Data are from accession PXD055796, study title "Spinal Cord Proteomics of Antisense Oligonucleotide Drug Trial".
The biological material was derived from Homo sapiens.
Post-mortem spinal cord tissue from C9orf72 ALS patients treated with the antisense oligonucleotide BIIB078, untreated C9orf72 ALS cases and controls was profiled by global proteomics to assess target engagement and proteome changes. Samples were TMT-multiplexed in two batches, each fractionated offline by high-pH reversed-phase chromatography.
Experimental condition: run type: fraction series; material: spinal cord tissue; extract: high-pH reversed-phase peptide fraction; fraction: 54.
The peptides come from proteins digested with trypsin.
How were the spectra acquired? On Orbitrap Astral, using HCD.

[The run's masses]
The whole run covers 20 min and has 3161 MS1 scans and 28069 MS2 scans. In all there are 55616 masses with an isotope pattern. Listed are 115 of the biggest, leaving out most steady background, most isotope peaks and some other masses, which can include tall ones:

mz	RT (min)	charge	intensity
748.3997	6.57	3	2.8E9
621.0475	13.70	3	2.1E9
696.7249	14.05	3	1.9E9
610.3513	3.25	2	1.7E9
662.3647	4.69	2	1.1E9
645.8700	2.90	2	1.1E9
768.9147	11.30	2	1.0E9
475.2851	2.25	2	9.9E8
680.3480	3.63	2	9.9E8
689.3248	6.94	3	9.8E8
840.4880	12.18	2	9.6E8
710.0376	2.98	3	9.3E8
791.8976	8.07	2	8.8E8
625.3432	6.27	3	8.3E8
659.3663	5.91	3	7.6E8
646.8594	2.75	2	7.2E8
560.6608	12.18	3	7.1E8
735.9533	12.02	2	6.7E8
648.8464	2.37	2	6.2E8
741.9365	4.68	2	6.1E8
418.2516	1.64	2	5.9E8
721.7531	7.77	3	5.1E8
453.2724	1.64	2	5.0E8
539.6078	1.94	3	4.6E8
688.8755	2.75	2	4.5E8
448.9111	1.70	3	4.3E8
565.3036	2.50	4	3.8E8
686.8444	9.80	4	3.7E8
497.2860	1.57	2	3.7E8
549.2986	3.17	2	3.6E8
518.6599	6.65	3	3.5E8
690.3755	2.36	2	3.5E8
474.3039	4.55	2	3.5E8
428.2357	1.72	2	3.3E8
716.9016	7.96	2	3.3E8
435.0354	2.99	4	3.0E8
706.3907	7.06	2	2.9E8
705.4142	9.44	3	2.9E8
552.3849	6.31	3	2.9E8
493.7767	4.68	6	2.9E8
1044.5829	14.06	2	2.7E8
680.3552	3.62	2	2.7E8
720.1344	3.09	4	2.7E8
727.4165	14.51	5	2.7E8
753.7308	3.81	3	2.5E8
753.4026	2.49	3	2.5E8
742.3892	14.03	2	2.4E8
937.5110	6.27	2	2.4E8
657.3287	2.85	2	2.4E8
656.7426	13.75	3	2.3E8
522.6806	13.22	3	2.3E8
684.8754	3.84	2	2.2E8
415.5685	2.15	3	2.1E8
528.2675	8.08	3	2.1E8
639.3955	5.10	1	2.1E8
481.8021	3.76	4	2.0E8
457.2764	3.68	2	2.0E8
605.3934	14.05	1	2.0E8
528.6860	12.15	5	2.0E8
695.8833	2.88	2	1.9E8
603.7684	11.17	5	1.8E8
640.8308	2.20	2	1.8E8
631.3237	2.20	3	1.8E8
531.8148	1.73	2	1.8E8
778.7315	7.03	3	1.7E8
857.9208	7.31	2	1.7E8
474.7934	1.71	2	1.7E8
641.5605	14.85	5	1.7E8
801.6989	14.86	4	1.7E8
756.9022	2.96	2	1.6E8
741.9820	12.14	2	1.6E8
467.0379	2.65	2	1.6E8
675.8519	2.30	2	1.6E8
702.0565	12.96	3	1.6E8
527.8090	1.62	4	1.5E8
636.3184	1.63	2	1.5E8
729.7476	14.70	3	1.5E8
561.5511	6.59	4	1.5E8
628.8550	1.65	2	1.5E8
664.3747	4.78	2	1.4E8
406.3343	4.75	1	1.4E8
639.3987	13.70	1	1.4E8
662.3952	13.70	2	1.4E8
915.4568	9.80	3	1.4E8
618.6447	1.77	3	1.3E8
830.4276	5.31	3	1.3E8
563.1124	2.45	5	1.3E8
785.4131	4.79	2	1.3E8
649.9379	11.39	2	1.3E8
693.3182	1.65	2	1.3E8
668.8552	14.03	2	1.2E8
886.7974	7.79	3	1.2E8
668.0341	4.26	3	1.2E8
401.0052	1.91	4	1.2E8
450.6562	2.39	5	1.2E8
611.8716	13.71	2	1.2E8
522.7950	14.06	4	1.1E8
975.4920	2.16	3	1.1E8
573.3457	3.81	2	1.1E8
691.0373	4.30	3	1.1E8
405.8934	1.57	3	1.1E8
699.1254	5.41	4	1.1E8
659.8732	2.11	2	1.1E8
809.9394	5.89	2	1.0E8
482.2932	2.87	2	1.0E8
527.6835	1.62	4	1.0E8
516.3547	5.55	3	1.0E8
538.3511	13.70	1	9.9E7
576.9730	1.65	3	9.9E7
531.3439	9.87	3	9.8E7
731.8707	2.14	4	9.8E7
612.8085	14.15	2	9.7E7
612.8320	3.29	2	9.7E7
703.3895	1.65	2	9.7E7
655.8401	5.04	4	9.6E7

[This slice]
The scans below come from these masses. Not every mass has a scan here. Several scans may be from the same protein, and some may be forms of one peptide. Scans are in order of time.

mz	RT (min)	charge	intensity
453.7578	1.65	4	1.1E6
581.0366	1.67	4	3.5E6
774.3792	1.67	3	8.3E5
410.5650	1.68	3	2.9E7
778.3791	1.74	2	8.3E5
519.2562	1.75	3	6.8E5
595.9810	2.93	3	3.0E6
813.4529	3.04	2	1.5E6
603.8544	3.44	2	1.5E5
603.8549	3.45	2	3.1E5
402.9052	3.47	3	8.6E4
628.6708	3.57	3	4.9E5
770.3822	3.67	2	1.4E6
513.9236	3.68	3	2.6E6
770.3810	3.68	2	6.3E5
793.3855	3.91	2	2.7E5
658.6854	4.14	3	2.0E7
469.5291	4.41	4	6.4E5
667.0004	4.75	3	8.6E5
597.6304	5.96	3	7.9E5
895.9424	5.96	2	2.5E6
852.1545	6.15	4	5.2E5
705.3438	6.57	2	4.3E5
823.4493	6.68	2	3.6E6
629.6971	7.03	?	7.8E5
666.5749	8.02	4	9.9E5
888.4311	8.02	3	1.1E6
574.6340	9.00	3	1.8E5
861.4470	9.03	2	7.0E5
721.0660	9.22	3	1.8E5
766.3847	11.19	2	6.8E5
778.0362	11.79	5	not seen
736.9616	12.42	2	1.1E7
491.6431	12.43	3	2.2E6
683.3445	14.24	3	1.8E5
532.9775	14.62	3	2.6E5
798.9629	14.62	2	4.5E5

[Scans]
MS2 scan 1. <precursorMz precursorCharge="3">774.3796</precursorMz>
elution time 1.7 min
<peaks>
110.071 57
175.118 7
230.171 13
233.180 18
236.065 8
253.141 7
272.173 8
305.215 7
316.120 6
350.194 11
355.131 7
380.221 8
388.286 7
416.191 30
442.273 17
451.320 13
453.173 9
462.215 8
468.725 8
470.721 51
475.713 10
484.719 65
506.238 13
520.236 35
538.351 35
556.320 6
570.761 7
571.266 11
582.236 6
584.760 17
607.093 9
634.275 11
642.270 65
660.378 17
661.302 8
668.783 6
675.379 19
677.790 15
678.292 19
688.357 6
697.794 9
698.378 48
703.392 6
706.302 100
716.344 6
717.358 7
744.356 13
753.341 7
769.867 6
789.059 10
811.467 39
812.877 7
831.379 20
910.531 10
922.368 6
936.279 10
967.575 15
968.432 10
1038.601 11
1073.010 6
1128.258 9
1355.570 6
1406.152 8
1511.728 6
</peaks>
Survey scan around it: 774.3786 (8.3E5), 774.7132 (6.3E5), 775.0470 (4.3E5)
Top hit: [TMTpro]-HNC[Carbamidomethyl]DHAEDAGVIC[Carbamidomethyl]SK[TMTpro]
Confidence in the match: 99%
Not ruled out: none close
Annotation: 451.320: y1 | 538.351: y2 | 698.378: y3 | 811.467: y4 | 910.531: y5 | 1038.601: y7 | 442.273: b1 | 556.320: b2 | 716.344: b3 | 831.379: b4 | 416.191: b4++ | 968.432: b5 | 484.719: b5++ | 520.236: b6++ | 584.760: b7++ | 642.270: b8++ | 677.790: b9++ | 706.302: b10++ | 475.713: b5-H2O++ | 668.783: b9-H2O++ | 697.794: b10-NH3++ | 688.357: a3 | 453.173: int DHAE | 110.071: imm H | 305.215: whole tag | 678.292: b9++ iso1

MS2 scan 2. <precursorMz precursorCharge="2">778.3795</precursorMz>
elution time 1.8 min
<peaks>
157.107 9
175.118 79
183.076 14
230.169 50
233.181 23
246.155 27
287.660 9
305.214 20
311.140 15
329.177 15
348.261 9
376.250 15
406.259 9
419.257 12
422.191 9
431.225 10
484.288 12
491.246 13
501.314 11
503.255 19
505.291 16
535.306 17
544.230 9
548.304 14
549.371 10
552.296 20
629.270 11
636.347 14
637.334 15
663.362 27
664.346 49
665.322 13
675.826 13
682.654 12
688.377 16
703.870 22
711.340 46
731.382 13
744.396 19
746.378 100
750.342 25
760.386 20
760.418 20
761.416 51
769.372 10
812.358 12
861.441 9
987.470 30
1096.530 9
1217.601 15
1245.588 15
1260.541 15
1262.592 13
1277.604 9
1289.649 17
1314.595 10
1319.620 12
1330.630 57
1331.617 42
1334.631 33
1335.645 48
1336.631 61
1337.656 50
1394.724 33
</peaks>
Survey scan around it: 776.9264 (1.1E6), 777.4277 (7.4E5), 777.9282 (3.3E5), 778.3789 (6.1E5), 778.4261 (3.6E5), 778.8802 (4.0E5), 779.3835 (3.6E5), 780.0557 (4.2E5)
Top hit: [TMTpro]-AEC[Carbamidomethyl]M[Oxidation]LQQAER
Confidence in the match: 90%
Not ruled out: none close
Annotation: 175.118: y1 | 503.255: y4 | 744.396: y6 | 376.250: b1 | 505.291: b2 | 665.322: b3 | 812.358: b4 | 157.107: y1-H2O | 987.470: y8-CH4SO | 861.441: b5-CH4SO | 746.378: prec-CH4SO++ | 769.372: prec-H2O++ | 305.214: whole tag

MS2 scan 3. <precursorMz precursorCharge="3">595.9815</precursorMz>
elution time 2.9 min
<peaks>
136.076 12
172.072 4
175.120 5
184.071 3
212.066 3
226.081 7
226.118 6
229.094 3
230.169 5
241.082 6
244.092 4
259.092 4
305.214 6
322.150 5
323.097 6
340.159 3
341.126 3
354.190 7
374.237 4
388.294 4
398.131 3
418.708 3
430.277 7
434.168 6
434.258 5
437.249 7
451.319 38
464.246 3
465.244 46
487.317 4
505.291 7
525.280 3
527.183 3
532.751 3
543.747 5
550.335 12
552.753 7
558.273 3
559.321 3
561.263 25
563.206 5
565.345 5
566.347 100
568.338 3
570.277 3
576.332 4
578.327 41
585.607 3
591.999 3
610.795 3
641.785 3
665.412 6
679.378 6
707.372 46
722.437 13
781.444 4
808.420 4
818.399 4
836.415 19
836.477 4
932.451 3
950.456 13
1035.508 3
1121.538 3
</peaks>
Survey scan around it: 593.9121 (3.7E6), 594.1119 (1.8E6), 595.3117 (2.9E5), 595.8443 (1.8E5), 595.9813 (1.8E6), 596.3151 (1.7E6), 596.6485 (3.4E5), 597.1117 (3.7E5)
Top hit: [TMTpro]-C[Carbamidomethyl]LEENNGVDK[TMTpro]
Confidence in the match: 50%
Not ruled out: [TMTpro]-C[Carbamidomethyl]IEENNGVDK[TMTpro], 50%
Annotation (best match): 451.319: y1 | 566.347: y2 | 665.412: y3 | 722.437: y4 | 836.477: y5 | 465.244: b1 | 578.327: b2 | 707.372: b3 | 836.415: b4 | 950.456: b5 | 818.399: b4-H2O | 932.451: b5-H2O | 437.249: a1 | 550.335: a2 | 679.378: a3 | 808.420: a4 | 172.072: int NG | 226.081: int EN-H2O | 229.094: int NN | 241.082: int EE-H2O | 244.092: int EN | 259.092: int EE | 305.214: whole tag

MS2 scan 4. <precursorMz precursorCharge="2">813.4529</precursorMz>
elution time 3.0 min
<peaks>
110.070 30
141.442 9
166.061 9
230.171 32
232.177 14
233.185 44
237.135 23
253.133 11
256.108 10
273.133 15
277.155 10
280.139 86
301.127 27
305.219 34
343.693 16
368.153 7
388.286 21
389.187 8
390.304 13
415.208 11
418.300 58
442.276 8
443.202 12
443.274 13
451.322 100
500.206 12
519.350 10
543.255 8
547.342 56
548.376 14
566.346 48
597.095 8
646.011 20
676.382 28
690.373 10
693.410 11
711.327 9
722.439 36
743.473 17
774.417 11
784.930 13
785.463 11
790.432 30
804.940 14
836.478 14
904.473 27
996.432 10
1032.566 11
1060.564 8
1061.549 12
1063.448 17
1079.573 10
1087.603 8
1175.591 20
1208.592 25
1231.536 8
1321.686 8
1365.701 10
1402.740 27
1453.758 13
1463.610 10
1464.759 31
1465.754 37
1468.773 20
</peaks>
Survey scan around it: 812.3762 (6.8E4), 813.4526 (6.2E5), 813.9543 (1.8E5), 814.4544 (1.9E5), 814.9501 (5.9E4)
Top hit: [TMTpro]-LEENNGVDK[TMTpro]
Confidence in the match: 50%
Not ruled out: [TMTpro]-IEENNGVDK[TMTpro], 50%
Annotation (best match): 451.322: y1 | 566.346: y2 | 722.439: y4 | 836.478: y5 | 1079.573: y7 | 418.300: b1 | 547.342: b2 | 676.382: b3 | 790.432: b4 | 904.473: b5 | 1060.564: b7 | 1175.591: b8 | 1061.549: y7-H2O | 390.304: a1 | 519.350: a2 | 1032.566: a7 | 804.940: prec-NH3++

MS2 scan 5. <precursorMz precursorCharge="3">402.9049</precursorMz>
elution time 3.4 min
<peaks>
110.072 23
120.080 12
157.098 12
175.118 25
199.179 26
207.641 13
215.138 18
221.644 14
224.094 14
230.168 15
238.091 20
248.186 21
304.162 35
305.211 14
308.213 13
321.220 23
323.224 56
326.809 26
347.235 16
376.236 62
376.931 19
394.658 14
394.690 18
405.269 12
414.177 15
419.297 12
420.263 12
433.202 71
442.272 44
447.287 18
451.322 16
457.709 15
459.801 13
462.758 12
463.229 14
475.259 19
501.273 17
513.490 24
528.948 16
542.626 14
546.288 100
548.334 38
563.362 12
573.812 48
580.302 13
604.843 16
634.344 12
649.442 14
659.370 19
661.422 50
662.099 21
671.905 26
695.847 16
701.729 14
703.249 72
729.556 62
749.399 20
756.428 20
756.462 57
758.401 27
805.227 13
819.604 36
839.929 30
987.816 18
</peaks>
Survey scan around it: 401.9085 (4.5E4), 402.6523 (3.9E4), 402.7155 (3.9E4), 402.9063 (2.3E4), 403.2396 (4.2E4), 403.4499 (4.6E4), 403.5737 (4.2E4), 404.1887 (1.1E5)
Top hit: [TMTpro]-AATIIEER
Confidence in the match: 98%
Not ruled out: none close
Annotation: 175.118: y1 | 304.162: y2 | 433.202: y3 | 546.288: y4 | 659.370: y5 | 447.287: b2 | 548.334: b3 | 661.422: b4 | 419.297: a2 | 305.211: whole tag

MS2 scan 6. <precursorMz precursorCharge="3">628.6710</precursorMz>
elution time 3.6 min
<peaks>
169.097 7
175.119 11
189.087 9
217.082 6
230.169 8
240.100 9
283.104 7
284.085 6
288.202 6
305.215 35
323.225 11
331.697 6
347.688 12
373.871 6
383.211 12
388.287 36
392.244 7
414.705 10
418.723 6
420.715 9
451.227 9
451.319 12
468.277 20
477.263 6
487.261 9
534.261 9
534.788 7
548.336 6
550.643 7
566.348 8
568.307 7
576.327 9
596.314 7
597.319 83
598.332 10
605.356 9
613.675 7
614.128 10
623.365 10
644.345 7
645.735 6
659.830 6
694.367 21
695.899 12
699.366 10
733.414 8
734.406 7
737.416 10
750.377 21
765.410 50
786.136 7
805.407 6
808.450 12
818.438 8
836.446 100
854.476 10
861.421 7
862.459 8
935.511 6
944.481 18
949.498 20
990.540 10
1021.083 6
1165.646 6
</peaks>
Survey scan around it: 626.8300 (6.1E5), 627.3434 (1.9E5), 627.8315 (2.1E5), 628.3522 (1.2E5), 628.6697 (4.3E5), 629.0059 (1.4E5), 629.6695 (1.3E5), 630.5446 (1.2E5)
Top hit: [TMTpro]-YEPAAVS[Dehydrated]EQGDK[TMTpro]
Confidence in the match: 50%
Not ruled out: [TMTpro]-YEPAAVSE[Dehydrated]QGDK[TMTpro], 35%
Annotation (best match): 451.319: y1 | 566.348: y2 | 623.365: y3 | 949.498: y6 | 644.345: y10++ | 468.277: b1 | 597.319: b2 | 694.367: b3 | 765.410: b4 | 836.446: b5 | 935.511: b6 | 548.336: y2-H2O | 605.356: y3-H2O | 733.414: y4-H2O | 734.406: y4-NH3 | 862.459: y5-H2O | 818.438: b5-H2O | 737.416: a4 | 808.450: a5 | 169.097: int PA | 305.215: whole tag

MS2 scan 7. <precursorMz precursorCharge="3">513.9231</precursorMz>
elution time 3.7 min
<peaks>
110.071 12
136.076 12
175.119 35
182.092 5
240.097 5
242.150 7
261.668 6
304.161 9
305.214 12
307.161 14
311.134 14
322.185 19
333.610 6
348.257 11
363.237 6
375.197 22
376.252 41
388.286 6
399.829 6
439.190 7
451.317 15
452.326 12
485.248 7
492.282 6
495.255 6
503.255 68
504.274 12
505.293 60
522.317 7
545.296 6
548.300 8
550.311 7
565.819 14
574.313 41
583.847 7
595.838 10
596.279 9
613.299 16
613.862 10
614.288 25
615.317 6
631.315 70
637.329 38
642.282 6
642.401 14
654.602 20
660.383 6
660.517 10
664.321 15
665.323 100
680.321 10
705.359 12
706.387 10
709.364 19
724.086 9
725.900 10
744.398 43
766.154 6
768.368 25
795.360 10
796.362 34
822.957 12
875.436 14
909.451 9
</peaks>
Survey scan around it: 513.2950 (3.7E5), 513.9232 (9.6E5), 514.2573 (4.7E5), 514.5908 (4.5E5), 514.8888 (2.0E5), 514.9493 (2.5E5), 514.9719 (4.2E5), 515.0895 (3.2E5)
Compared with scan 2, this peptide measures about 16.00 Da lighter. Shared peaks include that scan's b1, b2, b3, y1, y4 and y6. Moved by the same mass: that scan's b4 to 796.362.
Top hit: [TMTpro]-AEC[Carbamidomethyl]MLQQAER
Confidence in the match: 99%
Not ruled out: none close
Annotation: 175.119: y1 | 304.161: y2 | 375.197: y3 | 503.255: y4 | 631.315: y5 | 744.398: y6 | 875.436: y7 | 376.252: b1 | 505.293: b2 | 665.323: b3 | 796.362: b4 | 909.451: b5 | 485.248: y4-H2O | 613.299: y5-H2O | 614.288: y5-NH3 | 348.257: a1 | 637.329: a3 | 768.368: a4 | 242.150: int LQ | 305.214: whole tag

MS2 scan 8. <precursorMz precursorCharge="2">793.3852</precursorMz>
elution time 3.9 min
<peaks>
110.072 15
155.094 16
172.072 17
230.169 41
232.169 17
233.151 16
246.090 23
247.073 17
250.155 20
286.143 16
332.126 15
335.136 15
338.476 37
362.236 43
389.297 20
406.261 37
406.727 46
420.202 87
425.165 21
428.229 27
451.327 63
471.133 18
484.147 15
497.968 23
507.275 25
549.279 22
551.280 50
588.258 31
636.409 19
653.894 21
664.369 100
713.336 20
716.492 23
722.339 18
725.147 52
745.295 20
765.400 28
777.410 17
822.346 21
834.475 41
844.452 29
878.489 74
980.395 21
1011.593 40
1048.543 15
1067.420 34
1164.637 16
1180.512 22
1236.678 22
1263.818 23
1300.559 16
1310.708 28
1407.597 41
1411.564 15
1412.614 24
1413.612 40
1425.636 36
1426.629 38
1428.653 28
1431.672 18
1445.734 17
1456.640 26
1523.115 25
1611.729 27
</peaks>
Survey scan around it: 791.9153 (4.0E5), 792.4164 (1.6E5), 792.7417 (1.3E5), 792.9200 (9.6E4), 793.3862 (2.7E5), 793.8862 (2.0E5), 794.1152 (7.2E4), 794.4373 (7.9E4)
Top hit: [TMTpro]-TISNMEADMNR
Confidence in the match: 65%
Not ruled out: none close
Annotation: 420.202: y3 | 980.395: y8 | 1067.420: y9 | 1180.512: y10 | 406.261: b1 | 588.258: y5-H2O | 425.165: y7-NH3++

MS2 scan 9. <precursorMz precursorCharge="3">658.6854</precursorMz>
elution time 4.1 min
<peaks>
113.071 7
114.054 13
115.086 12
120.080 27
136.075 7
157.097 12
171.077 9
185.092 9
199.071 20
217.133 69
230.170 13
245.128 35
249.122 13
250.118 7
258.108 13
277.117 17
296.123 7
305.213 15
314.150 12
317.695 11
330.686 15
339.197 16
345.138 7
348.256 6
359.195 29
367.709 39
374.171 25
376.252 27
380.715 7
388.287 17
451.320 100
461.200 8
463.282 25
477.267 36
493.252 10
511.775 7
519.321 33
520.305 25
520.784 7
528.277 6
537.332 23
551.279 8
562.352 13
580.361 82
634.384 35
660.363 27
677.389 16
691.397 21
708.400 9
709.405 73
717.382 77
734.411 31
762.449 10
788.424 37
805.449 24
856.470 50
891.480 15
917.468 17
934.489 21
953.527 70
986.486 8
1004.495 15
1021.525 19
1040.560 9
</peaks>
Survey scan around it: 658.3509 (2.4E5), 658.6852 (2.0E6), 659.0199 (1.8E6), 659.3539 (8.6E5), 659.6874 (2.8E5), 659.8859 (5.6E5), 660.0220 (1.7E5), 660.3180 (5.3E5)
Top hit: unknown

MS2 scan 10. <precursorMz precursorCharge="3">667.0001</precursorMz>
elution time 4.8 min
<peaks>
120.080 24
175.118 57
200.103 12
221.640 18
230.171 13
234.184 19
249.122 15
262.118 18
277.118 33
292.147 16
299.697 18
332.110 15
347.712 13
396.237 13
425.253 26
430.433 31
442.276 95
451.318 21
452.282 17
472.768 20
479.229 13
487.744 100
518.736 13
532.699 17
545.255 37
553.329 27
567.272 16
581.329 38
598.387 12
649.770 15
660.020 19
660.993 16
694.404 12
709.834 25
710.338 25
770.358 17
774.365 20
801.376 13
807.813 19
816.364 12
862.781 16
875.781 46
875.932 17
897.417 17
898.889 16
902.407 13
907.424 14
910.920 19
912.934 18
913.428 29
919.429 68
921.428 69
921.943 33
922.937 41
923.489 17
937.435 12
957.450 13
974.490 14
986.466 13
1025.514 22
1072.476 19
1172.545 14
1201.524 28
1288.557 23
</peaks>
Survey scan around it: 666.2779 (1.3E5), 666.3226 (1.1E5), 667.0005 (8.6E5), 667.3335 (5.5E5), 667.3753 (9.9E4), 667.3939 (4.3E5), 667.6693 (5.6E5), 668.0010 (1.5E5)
Top hit: [TMTpro]-FELSEN[Deamidated]C[Carbamidomethyl]SERPGLR
Confidence in the match: 99%
Not ruled out: none close
Annotation: 175.118: y1 | 442.276: y4 | 221.640: y4++ | 598.387: y5 | 299.697: y5++ | 974.490: y8 | 487.744: y8++ | 545.255: y9++ | 709.834: y12++ | 774.365: y13++ | 452.282: b1 | 581.329: b2 | 694.404: b3 | 1025.514: b6 | 912.934: b13++ | 425.253: y4-NH3 | 957.450: y8-NH3 | 479.229: y8-NH3++ | 1072.476: y9-NH3 | 1201.524: y10-NH3 | 1288.557: y11-NH3 | 770.358: b10-H2O++ | 553.329: a2 | 660.993: prec-H2O+++ | 332.110: int SEN[Deamidated] | 120.080: imm F | 710.338: y12++ iso1 | 913.428: b13++ iso1

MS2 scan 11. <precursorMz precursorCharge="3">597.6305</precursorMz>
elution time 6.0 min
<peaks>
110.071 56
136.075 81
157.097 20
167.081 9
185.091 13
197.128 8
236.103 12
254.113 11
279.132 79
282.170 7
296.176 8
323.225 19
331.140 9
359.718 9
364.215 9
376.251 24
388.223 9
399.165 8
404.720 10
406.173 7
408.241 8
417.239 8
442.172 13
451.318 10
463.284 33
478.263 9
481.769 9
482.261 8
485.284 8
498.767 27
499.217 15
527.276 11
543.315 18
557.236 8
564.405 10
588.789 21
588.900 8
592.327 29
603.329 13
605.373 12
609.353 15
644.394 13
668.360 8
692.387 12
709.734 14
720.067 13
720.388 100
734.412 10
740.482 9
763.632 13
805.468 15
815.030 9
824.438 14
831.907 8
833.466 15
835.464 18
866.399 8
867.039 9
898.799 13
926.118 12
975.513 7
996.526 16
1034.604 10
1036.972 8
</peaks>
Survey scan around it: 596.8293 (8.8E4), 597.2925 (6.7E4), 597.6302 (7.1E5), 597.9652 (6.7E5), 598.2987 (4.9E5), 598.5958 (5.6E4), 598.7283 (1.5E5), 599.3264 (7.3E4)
Top hit: [TMTpro]-ASEQIYGTPSSSPY
Confidence in the match: 99%
Not ruled out: none close
Annotation: 279.132: y2 | 376.251: b1 | 463.284: b2 | 592.327: b3 | 720.388: b4 | 833.466: b5 | 996.526: b6 | 692.387: a4 | 805.468: a5 | 136.075: imm Y

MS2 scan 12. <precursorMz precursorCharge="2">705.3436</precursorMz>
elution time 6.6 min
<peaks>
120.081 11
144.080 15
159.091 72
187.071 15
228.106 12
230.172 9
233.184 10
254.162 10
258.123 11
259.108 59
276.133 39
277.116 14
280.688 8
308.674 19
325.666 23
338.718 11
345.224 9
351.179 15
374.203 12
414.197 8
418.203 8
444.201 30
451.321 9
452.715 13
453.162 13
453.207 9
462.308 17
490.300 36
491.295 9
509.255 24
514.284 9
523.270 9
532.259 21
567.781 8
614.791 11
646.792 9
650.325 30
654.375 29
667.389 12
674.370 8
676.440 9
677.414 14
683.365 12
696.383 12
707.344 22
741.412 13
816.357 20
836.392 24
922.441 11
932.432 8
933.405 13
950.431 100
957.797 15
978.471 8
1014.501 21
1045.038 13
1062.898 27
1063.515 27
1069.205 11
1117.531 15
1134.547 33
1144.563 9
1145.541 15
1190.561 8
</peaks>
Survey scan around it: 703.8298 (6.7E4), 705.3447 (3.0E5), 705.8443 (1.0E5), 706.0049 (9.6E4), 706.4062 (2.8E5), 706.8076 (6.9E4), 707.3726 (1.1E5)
Top hit: [TMTpro]-GQC[Carbamidomethyl]GENLAWA
Confidence in the match: 99%
Not ruled out: none close
Annotation: 276.133: y2 | 490.300: b2 | 650.325: b3 | 707.344: b4 | 836.392: b5 | 950.431: b6 | 1063.515: b7 | 1134.547: b8 | 258.123: y2-H2O | 932.432: b6-H2O | 933.405: b6-NH3 | 1117.531: b8-NH3 | 462.308: a2 | 922.441: a6 | 414.197: int GENL | 159.091: imm W

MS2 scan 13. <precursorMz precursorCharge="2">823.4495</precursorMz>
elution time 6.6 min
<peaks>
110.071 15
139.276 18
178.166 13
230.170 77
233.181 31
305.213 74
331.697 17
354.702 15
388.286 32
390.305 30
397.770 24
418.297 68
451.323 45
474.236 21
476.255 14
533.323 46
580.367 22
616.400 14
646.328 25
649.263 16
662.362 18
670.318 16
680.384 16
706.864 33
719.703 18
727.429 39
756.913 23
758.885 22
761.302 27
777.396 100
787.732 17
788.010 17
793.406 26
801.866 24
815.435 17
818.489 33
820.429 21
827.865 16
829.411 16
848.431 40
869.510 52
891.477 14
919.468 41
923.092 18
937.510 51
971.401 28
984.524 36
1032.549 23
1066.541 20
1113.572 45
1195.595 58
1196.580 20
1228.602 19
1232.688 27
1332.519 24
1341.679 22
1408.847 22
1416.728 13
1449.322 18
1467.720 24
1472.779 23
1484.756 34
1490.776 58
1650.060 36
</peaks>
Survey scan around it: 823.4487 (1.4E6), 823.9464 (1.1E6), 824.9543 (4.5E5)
Top hit: [TMTpro]-LDEDAAFEK[TMTpro]
Confidence in the match: 99%
Not ruled out: none close
Annotation: 451.323: y1 | 580.367: y2 | 727.429: y3 | 869.510: y5 | 984.524: y6 | 1113.572: y7 | 1228.602: y8 | 418.297: b1 | 533.323: b2 | 662.362: b3 | 777.396: b4 | 848.431: b5 | 919.468: b6 | 1066.541: b7 | 1195.595: b8 | 390.305: a1 | 891.477: a6 | 305.213: whole tag

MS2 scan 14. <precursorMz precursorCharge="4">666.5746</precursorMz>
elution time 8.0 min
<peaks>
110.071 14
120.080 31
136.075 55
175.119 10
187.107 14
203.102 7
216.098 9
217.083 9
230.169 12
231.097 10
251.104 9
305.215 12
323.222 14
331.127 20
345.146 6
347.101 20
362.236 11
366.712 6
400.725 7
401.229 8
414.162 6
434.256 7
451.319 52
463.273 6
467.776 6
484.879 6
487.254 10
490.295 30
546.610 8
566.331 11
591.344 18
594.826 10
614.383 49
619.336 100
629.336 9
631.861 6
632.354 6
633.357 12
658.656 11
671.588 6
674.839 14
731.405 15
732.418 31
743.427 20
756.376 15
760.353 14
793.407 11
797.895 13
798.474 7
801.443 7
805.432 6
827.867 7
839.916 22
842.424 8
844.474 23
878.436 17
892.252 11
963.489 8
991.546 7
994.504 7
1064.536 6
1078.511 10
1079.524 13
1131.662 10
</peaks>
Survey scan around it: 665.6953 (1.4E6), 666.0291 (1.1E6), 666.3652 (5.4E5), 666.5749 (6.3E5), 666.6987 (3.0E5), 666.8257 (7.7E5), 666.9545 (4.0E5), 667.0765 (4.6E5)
Top hit: [TMTpro]-GQELC[Carbamidomethyl]ADYSENTFTEYK[TMTpro]
Confidence in the match: 99%
Not ruled out: none close
Annotation: 451.319: y1 | 614.383: y2 | 743.427: y3 | 844.474: y4 | 991.546: y5 | 362.236: b1 | 490.295: b2 | 619.336: b3 | 732.418: b4 | 963.489: b6 | 1078.511: b7 | 591.344: a3 | 203.102: int TE-CO | 216.098: int NT | 217.083: int SE | 231.097: int TE | 251.104: int YS | 331.127: int SEN | 347.101: int C[Carbamidomethyl]AD | 120.080: imm F | 136.075: imm Y | 305.215: whole tag

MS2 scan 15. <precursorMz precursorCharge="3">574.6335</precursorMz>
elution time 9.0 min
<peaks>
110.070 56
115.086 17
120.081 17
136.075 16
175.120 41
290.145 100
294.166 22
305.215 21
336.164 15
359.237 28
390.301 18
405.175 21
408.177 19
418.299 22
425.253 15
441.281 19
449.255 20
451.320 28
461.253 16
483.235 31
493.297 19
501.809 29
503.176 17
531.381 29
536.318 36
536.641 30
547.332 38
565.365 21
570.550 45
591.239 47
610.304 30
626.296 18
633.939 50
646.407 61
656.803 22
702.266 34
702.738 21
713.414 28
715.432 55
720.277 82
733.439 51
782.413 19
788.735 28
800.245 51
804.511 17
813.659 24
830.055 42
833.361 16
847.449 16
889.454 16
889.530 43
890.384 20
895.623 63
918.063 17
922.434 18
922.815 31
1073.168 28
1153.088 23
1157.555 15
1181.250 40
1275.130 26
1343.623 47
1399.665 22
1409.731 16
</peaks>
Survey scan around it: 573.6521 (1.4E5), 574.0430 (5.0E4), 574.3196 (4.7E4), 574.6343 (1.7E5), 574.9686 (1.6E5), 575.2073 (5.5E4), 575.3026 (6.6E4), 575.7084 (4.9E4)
Top hit: [TMTpro]-ILDSVGIEADDDR
Confidence in the match: 99%
Not ruled out: none close
Annotation: 175.120: y1 | 290.145: y2 | 405.175: y3 | 591.239: y5 | 720.277: y6 | 833.361: y7 | 890.384: y8 | 418.299: b1 | 531.381: b2 | 646.407: b3 | 733.439: b4 | 889.530: b6 | 503.176: y4-NH3 | 702.266: y6-H2O | 408.177: y7-H2O++ | 715.432: b4-H2O | 390.301: a1 | 305.215: whole tag

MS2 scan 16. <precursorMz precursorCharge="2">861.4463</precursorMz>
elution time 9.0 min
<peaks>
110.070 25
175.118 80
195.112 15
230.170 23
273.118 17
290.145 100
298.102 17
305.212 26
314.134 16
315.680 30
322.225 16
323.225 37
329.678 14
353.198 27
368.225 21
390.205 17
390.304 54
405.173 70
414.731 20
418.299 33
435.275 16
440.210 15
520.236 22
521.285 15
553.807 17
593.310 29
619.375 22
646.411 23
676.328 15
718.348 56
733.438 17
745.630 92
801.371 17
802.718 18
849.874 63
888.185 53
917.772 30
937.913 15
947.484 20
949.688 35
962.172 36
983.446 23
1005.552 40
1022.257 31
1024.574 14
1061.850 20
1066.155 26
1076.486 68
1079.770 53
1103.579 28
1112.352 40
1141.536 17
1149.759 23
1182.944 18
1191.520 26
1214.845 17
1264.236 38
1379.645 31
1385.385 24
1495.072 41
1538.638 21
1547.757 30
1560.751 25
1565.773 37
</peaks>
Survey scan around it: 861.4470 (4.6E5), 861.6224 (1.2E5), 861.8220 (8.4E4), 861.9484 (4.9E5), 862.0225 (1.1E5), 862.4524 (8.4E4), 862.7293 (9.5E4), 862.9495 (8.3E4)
The same neutral mass as scan 15, at another charge and at about the same time. The peaks in common include scan 15's b1, b3, b4, y1, y2 and y3.
Top hit: [TMTpro]-ILDSVGIEADDDR
Confidence in the match: 99%
Not ruled out: none close
Annotation: 175.118: y1 | 290.145: y2 | 405.173: y3 | 1076.486: y10 | 1191.520: y11 | 418.299: b1 | 646.411: b3 | 733.438: b4 | 1547.757: b12 | 273.118: y2-NH3 | 390.304: a1 | 305.212: whole tag

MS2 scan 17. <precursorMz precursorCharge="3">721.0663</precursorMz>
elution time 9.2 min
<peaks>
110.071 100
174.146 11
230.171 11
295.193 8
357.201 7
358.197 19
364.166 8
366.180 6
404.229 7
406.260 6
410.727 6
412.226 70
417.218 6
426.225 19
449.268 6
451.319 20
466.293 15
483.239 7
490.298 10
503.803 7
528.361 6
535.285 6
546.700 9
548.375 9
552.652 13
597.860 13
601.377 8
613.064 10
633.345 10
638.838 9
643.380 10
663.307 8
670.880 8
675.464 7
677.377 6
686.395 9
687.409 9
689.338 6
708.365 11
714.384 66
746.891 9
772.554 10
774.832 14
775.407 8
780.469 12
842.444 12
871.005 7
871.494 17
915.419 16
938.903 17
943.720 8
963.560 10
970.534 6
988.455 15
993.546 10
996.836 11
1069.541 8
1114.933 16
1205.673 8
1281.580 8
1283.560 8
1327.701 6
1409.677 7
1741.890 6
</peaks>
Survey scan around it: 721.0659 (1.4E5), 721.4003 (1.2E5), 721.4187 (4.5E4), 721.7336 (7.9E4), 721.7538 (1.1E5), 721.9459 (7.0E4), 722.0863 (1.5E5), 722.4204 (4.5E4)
Top hit: [TMTpro]-SGQHHIFSFFAFK[TMTpro]
Confidence in the match: 99%
Not ruled out: none close
Annotation: 451.319: y1 | 963.560: y5 | 449.268: b2 | 714.384: b4 | 426.225: b5++ | 746.891: b10++ | 417.218: b5-H2O++ | 366.180: int FFA | 110.071: imm H

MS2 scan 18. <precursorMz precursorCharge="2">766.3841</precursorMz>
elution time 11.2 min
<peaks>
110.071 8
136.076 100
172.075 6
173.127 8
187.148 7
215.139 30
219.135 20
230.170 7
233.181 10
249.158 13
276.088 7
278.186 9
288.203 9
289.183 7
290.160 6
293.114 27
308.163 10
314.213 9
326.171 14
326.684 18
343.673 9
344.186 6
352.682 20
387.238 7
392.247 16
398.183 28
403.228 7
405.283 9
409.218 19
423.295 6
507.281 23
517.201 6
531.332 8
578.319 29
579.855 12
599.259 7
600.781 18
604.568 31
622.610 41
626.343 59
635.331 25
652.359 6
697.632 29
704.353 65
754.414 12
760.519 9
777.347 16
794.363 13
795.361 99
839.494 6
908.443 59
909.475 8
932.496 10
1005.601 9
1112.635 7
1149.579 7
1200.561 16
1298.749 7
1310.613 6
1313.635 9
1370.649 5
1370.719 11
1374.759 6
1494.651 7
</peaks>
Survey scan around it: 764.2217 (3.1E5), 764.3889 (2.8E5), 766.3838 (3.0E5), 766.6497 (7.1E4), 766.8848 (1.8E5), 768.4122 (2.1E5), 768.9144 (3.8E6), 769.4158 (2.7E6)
Top hit: [TMTpro]-SDAGC[Carbamidomethyl]LYELTV
Confidence in the match: 99%
Not ruled out: none close
Annotation: 219.135: y2 | 392.247: b1 | 507.281: b2 | 578.319: b3 | 635.331: b4 | 795.361: b5 | 908.443: b6 | 1200.561: b8 | 1313.635: b9 | 314.213: y3-H2O | 777.347: b5-H2O | 136.076: imm Y

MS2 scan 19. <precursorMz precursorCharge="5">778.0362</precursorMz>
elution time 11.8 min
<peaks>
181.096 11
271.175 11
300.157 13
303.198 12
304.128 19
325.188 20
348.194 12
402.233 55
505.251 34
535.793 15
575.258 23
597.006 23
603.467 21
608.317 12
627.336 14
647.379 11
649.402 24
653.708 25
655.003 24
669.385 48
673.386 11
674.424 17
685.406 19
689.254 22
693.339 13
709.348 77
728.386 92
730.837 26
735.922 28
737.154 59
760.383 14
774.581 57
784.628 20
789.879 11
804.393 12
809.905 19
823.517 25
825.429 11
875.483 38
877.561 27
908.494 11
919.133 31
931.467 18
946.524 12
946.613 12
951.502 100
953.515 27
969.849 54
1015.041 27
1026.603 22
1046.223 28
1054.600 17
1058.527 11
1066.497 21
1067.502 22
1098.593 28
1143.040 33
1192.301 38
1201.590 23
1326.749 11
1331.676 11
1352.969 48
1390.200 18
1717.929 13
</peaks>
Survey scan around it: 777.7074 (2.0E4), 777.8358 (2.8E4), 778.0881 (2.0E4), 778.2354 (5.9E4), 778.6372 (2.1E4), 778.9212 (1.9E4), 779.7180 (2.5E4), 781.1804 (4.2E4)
Top hit: unidentified

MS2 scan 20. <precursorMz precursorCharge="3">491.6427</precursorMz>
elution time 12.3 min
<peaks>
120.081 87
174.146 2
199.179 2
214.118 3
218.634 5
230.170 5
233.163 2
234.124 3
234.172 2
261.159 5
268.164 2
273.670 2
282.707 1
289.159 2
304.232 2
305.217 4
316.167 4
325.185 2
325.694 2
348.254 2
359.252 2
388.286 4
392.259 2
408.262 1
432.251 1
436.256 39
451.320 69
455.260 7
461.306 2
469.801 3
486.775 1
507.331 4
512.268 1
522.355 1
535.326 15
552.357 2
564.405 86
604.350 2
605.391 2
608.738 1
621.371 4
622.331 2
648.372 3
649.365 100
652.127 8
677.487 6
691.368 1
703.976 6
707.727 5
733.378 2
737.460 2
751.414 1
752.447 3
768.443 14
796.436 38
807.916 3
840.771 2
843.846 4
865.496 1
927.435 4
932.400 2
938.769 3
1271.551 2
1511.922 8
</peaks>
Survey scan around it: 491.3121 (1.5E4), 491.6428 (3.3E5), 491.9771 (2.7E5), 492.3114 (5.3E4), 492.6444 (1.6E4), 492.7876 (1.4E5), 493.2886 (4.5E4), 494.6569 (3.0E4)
Top hit: [TMTpro]-MVNFLLK[TMTpro]
Confidence in the match: 99%
Not ruled out: none close
Annotation: 451.320: y1 | 564.405: y2 | 282.707: y2++ | 677.487: y3 | 469.801: y5++ | 436.256: b1 | 535.326: b2 | 649.365: b3 | 796.436: b4 | 408.262: a1 | 507.331: a2 | 621.371: a3 | 768.443: a4 | 214.118: int VN | 233.163: int FL-CO | 261.159: int FL | 120.081: imm F | 305.217: whole tag

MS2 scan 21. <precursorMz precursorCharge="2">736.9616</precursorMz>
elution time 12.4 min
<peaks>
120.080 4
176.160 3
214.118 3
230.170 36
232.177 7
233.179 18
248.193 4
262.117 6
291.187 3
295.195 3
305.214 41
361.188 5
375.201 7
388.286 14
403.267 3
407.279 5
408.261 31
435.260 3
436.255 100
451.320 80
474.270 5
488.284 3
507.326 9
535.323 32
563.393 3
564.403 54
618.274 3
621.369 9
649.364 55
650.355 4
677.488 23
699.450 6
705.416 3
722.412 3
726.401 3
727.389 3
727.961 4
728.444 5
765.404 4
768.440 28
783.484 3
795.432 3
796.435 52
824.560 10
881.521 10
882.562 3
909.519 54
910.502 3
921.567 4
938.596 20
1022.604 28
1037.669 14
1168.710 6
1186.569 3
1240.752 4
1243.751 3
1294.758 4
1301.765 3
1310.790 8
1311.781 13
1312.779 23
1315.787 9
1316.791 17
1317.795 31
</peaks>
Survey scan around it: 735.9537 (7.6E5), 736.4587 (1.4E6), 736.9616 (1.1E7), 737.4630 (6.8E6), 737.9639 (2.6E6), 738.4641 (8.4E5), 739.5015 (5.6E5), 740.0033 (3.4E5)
Same neutral mass as scan 20, in a different charge state and at about the same time. Shared peaks include scan 20's b1, b2, b3, b4, y1, y2 and y3.
Top hit: [TMTpro]-MVNFLLK[TMTpro]
Confidence in the match: 99%
Not ruled out: none close
Annotation: 451.320: y1 | 564.403: y2 | 677.488: y3 | 824.560: y4 | 938.596: y5 | 1037.669: y6 | 436.255: b1 | 535.323: b2 | 649.364: b3 | 796.435: b4 | 909.519: b5 | 1022.604: b6 | 921.567: y5-NH3 | 408.261: a1 | 507.326: a2 | 621.369: a3 | 768.440: a4 | 881.521: a5 | 727.961: prec-H2O++ | 728.444: prec-NH3++ | 214.118: int VN | 262.117: int NF | 361.188: int VNF | 375.201: int NFL | 474.270: int VNFL | 488.284: int NFLL | 120.080: imm F | 305.214: whole tag

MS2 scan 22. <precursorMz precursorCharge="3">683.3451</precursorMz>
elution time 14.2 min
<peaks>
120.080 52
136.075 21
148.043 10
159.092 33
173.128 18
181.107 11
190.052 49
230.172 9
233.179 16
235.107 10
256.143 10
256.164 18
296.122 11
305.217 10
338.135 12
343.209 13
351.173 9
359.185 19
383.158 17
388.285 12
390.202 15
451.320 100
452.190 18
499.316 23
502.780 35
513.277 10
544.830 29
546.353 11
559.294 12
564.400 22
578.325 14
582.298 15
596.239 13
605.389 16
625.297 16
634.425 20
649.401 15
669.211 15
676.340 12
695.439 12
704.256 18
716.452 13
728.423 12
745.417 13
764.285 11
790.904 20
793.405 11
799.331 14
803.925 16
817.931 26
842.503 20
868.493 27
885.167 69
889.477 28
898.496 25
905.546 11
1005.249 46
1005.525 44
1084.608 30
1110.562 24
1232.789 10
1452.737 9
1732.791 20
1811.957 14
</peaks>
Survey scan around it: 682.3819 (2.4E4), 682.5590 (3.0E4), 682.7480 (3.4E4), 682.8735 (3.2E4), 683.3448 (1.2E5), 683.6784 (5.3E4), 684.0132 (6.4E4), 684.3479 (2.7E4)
Top hit: [Acetyl]-M[Oxidation]NPESSIFIEDYLK[TMTpro]
Confidence in the match: 90%
Not ruled out: none close
Annotation: 451.320: y1 | 564.400: y2 | 842.503: y4 | 1084.608: y6 | 190.052: b1 | 704.256: b6 | 799.331: b7-H2O | 390.202: int FIE | 120.080: imm F | 136.075: imm Y

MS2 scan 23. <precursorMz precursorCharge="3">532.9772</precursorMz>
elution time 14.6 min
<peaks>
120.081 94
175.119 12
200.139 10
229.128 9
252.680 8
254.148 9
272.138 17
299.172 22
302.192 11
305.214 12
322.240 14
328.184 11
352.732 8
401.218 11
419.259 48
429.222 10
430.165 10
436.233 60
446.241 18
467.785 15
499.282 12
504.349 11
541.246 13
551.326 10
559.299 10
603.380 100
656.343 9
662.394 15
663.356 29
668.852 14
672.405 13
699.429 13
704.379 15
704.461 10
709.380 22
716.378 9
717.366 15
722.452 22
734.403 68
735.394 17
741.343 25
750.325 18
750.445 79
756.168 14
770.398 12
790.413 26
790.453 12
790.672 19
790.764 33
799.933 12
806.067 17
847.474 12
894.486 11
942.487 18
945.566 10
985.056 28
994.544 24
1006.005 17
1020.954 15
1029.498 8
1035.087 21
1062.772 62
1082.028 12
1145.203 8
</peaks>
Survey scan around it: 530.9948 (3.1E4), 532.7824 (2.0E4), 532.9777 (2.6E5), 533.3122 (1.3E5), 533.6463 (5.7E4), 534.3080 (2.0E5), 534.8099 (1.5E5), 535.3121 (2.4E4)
Top hit: [TMTpro]-NLAFIANLFNR
Confidence in the match: 99%
Not ruled out: none close
Annotation: 175.119: y1 | 436.233: y3 | 663.356: y5 | 734.403: y6 | 847.474: y7 | 994.544: y8 | 419.259: b1 | 603.380: b3 | 750.445: b4 | 272.138: y2-NH3 | 717.366: y6-NH3 | 504.349: a2 | 722.452: a4 | 299.172: int IAN | 446.241: int FIAN | 120.081: imm F | 305.214: whole tag

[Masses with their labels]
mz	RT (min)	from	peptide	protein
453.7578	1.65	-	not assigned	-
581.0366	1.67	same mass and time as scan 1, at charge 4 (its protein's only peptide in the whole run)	[TMTpro]-HNC[Carbamidomethyl]DHAEDAGVIC[Carbamidomethyl]SK[TMTpro]	CD163 (rests on one peptide)
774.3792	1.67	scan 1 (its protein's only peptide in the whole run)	[TMTpro]-HNC[Carbamidomethyl]DHAEDAGVIC[Carbamidomethyl]SK[TMTpro]	CD163 (rests on one peptide)
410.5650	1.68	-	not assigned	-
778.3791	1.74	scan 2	[TMTpro]-AEC[Carbamidomethyl]M[Oxidation]LQQAER	LCP1
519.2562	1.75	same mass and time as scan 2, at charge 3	[TMTpro]-AEC[Carbamidomethyl]M[Oxidation]LQQAER	LCP1
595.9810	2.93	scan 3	[TMTpro]-C[Carbamidomethyl]LEENNGVDK[TMTpro] (I or L uncertain)	SLC1A4 (or a close relative)
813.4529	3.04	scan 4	[TMTpro]-LEENNGVDK[TMTpro] (I or L uncertain)	SLC1A4 (or a close relative)
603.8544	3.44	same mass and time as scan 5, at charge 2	[TMTpro]-AATIIEER	AKAP12
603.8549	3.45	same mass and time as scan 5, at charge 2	[TMTpro]-AATIIEER	AKAP12
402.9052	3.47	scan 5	[TMTpro]-AATIIEER	AKAP12
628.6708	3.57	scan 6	[TMTpro]-YEPAAVS[Dehydrated]EQGDK[TMTpro] (site uncertain)	ATP1A1
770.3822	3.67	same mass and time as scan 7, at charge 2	[TMTpro]-AEC[Carbamidomethyl]MLQQAER	LCP1
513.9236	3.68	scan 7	[TMTpro]-AEC[Carbamidomethyl]MLQQAER	LCP1
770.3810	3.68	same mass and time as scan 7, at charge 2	[TMTpro]-AEC[Carbamidomethyl]MLQQAER	LCP1
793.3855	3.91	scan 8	[TMTpro]-TISNMEADMNR (uncertain)	KIF21A, if the peptide is right
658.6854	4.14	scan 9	not assigned	-
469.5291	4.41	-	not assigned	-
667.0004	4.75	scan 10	[TMTpro]-FELSEN[Deamidated]C[Carbamidomethyl]SERPGLR	DCTN1
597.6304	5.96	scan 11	[TMTpro]-ASEQIYGTPSSSPY	DCTN1
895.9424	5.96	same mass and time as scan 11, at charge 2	[TMTpro]-ASEQIYGTPSSSPY	DCTN1
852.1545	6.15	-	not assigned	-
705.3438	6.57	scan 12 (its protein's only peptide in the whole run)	[TMTpro]-GQC[Carbamidomethyl]GENLAWA	GLIPR2 (rests on one peptide)
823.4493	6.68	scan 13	[TMTpro]-LDEDAAFEK[TMTpro]	ANK2
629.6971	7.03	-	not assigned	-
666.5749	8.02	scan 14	[TMTpro]-GQELC[Carbamidomethyl]ADYSENTFTEYK[TMTpro]	GC
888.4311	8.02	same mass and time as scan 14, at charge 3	[TMTpro]-GQELC[Carbamidomethyl]ADYSENTFTEYK[TMTpro]	GC
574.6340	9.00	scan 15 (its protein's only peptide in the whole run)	[TMTpro]-ILDSVGIEADDDR	RPLP2 (rests on one peptide)
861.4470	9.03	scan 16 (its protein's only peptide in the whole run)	[TMTpro]-ILDSVGIEADDDR	RPLP2 (rests on one peptide)
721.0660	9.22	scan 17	[TMTpro]-SGQHHIFSFFAFK[TMTpro]	ANK2
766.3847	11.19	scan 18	[TMTpro]-SDAGC[Carbamidomethyl]LYELTV	FBXO2
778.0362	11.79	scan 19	not assigned	-
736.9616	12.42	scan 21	[TMTpro]-MVNFLLK[TMTpro]	ANK2
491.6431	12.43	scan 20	[TMTpro]-MVNFLLK[TMTpro]	ANK2
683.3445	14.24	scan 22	[Acetyl]-M[Oxidation]NPESSIFIEDYLK[TMTpro]	APOL2
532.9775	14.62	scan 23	[TMTpro]-NLAFIANLFNR	LCP1
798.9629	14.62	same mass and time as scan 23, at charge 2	[TMTpro]-NLAFIANLFNR	LCP1

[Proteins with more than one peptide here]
- Scans 2, 7 and 23: 2 peptides of Plastin-2 (LCP1, P13796). These scans cover residues 334-343 and 363-373 of its 627 residues.
- Scans 3 and 4: 2 peptides of Neutral amino acid transporter A (SLC1A4, P43007). These scans cover residues 355-364 of its 532 residues. Each could also come from a close relative.
- Scans 10 and 11: 2 peptides of Dynactin subunit 1 (DCTN1, Q14203). These scans cover residues 630-643 and 873-886 of its 1278 residues.
- Scans 13, 17, 20 and 21: 3 peptides of Ankyrin-2 (ANK2, Q01484). These scans cover residues 743-749, 1395-1407 and 3862-3870 of its 3957 residues.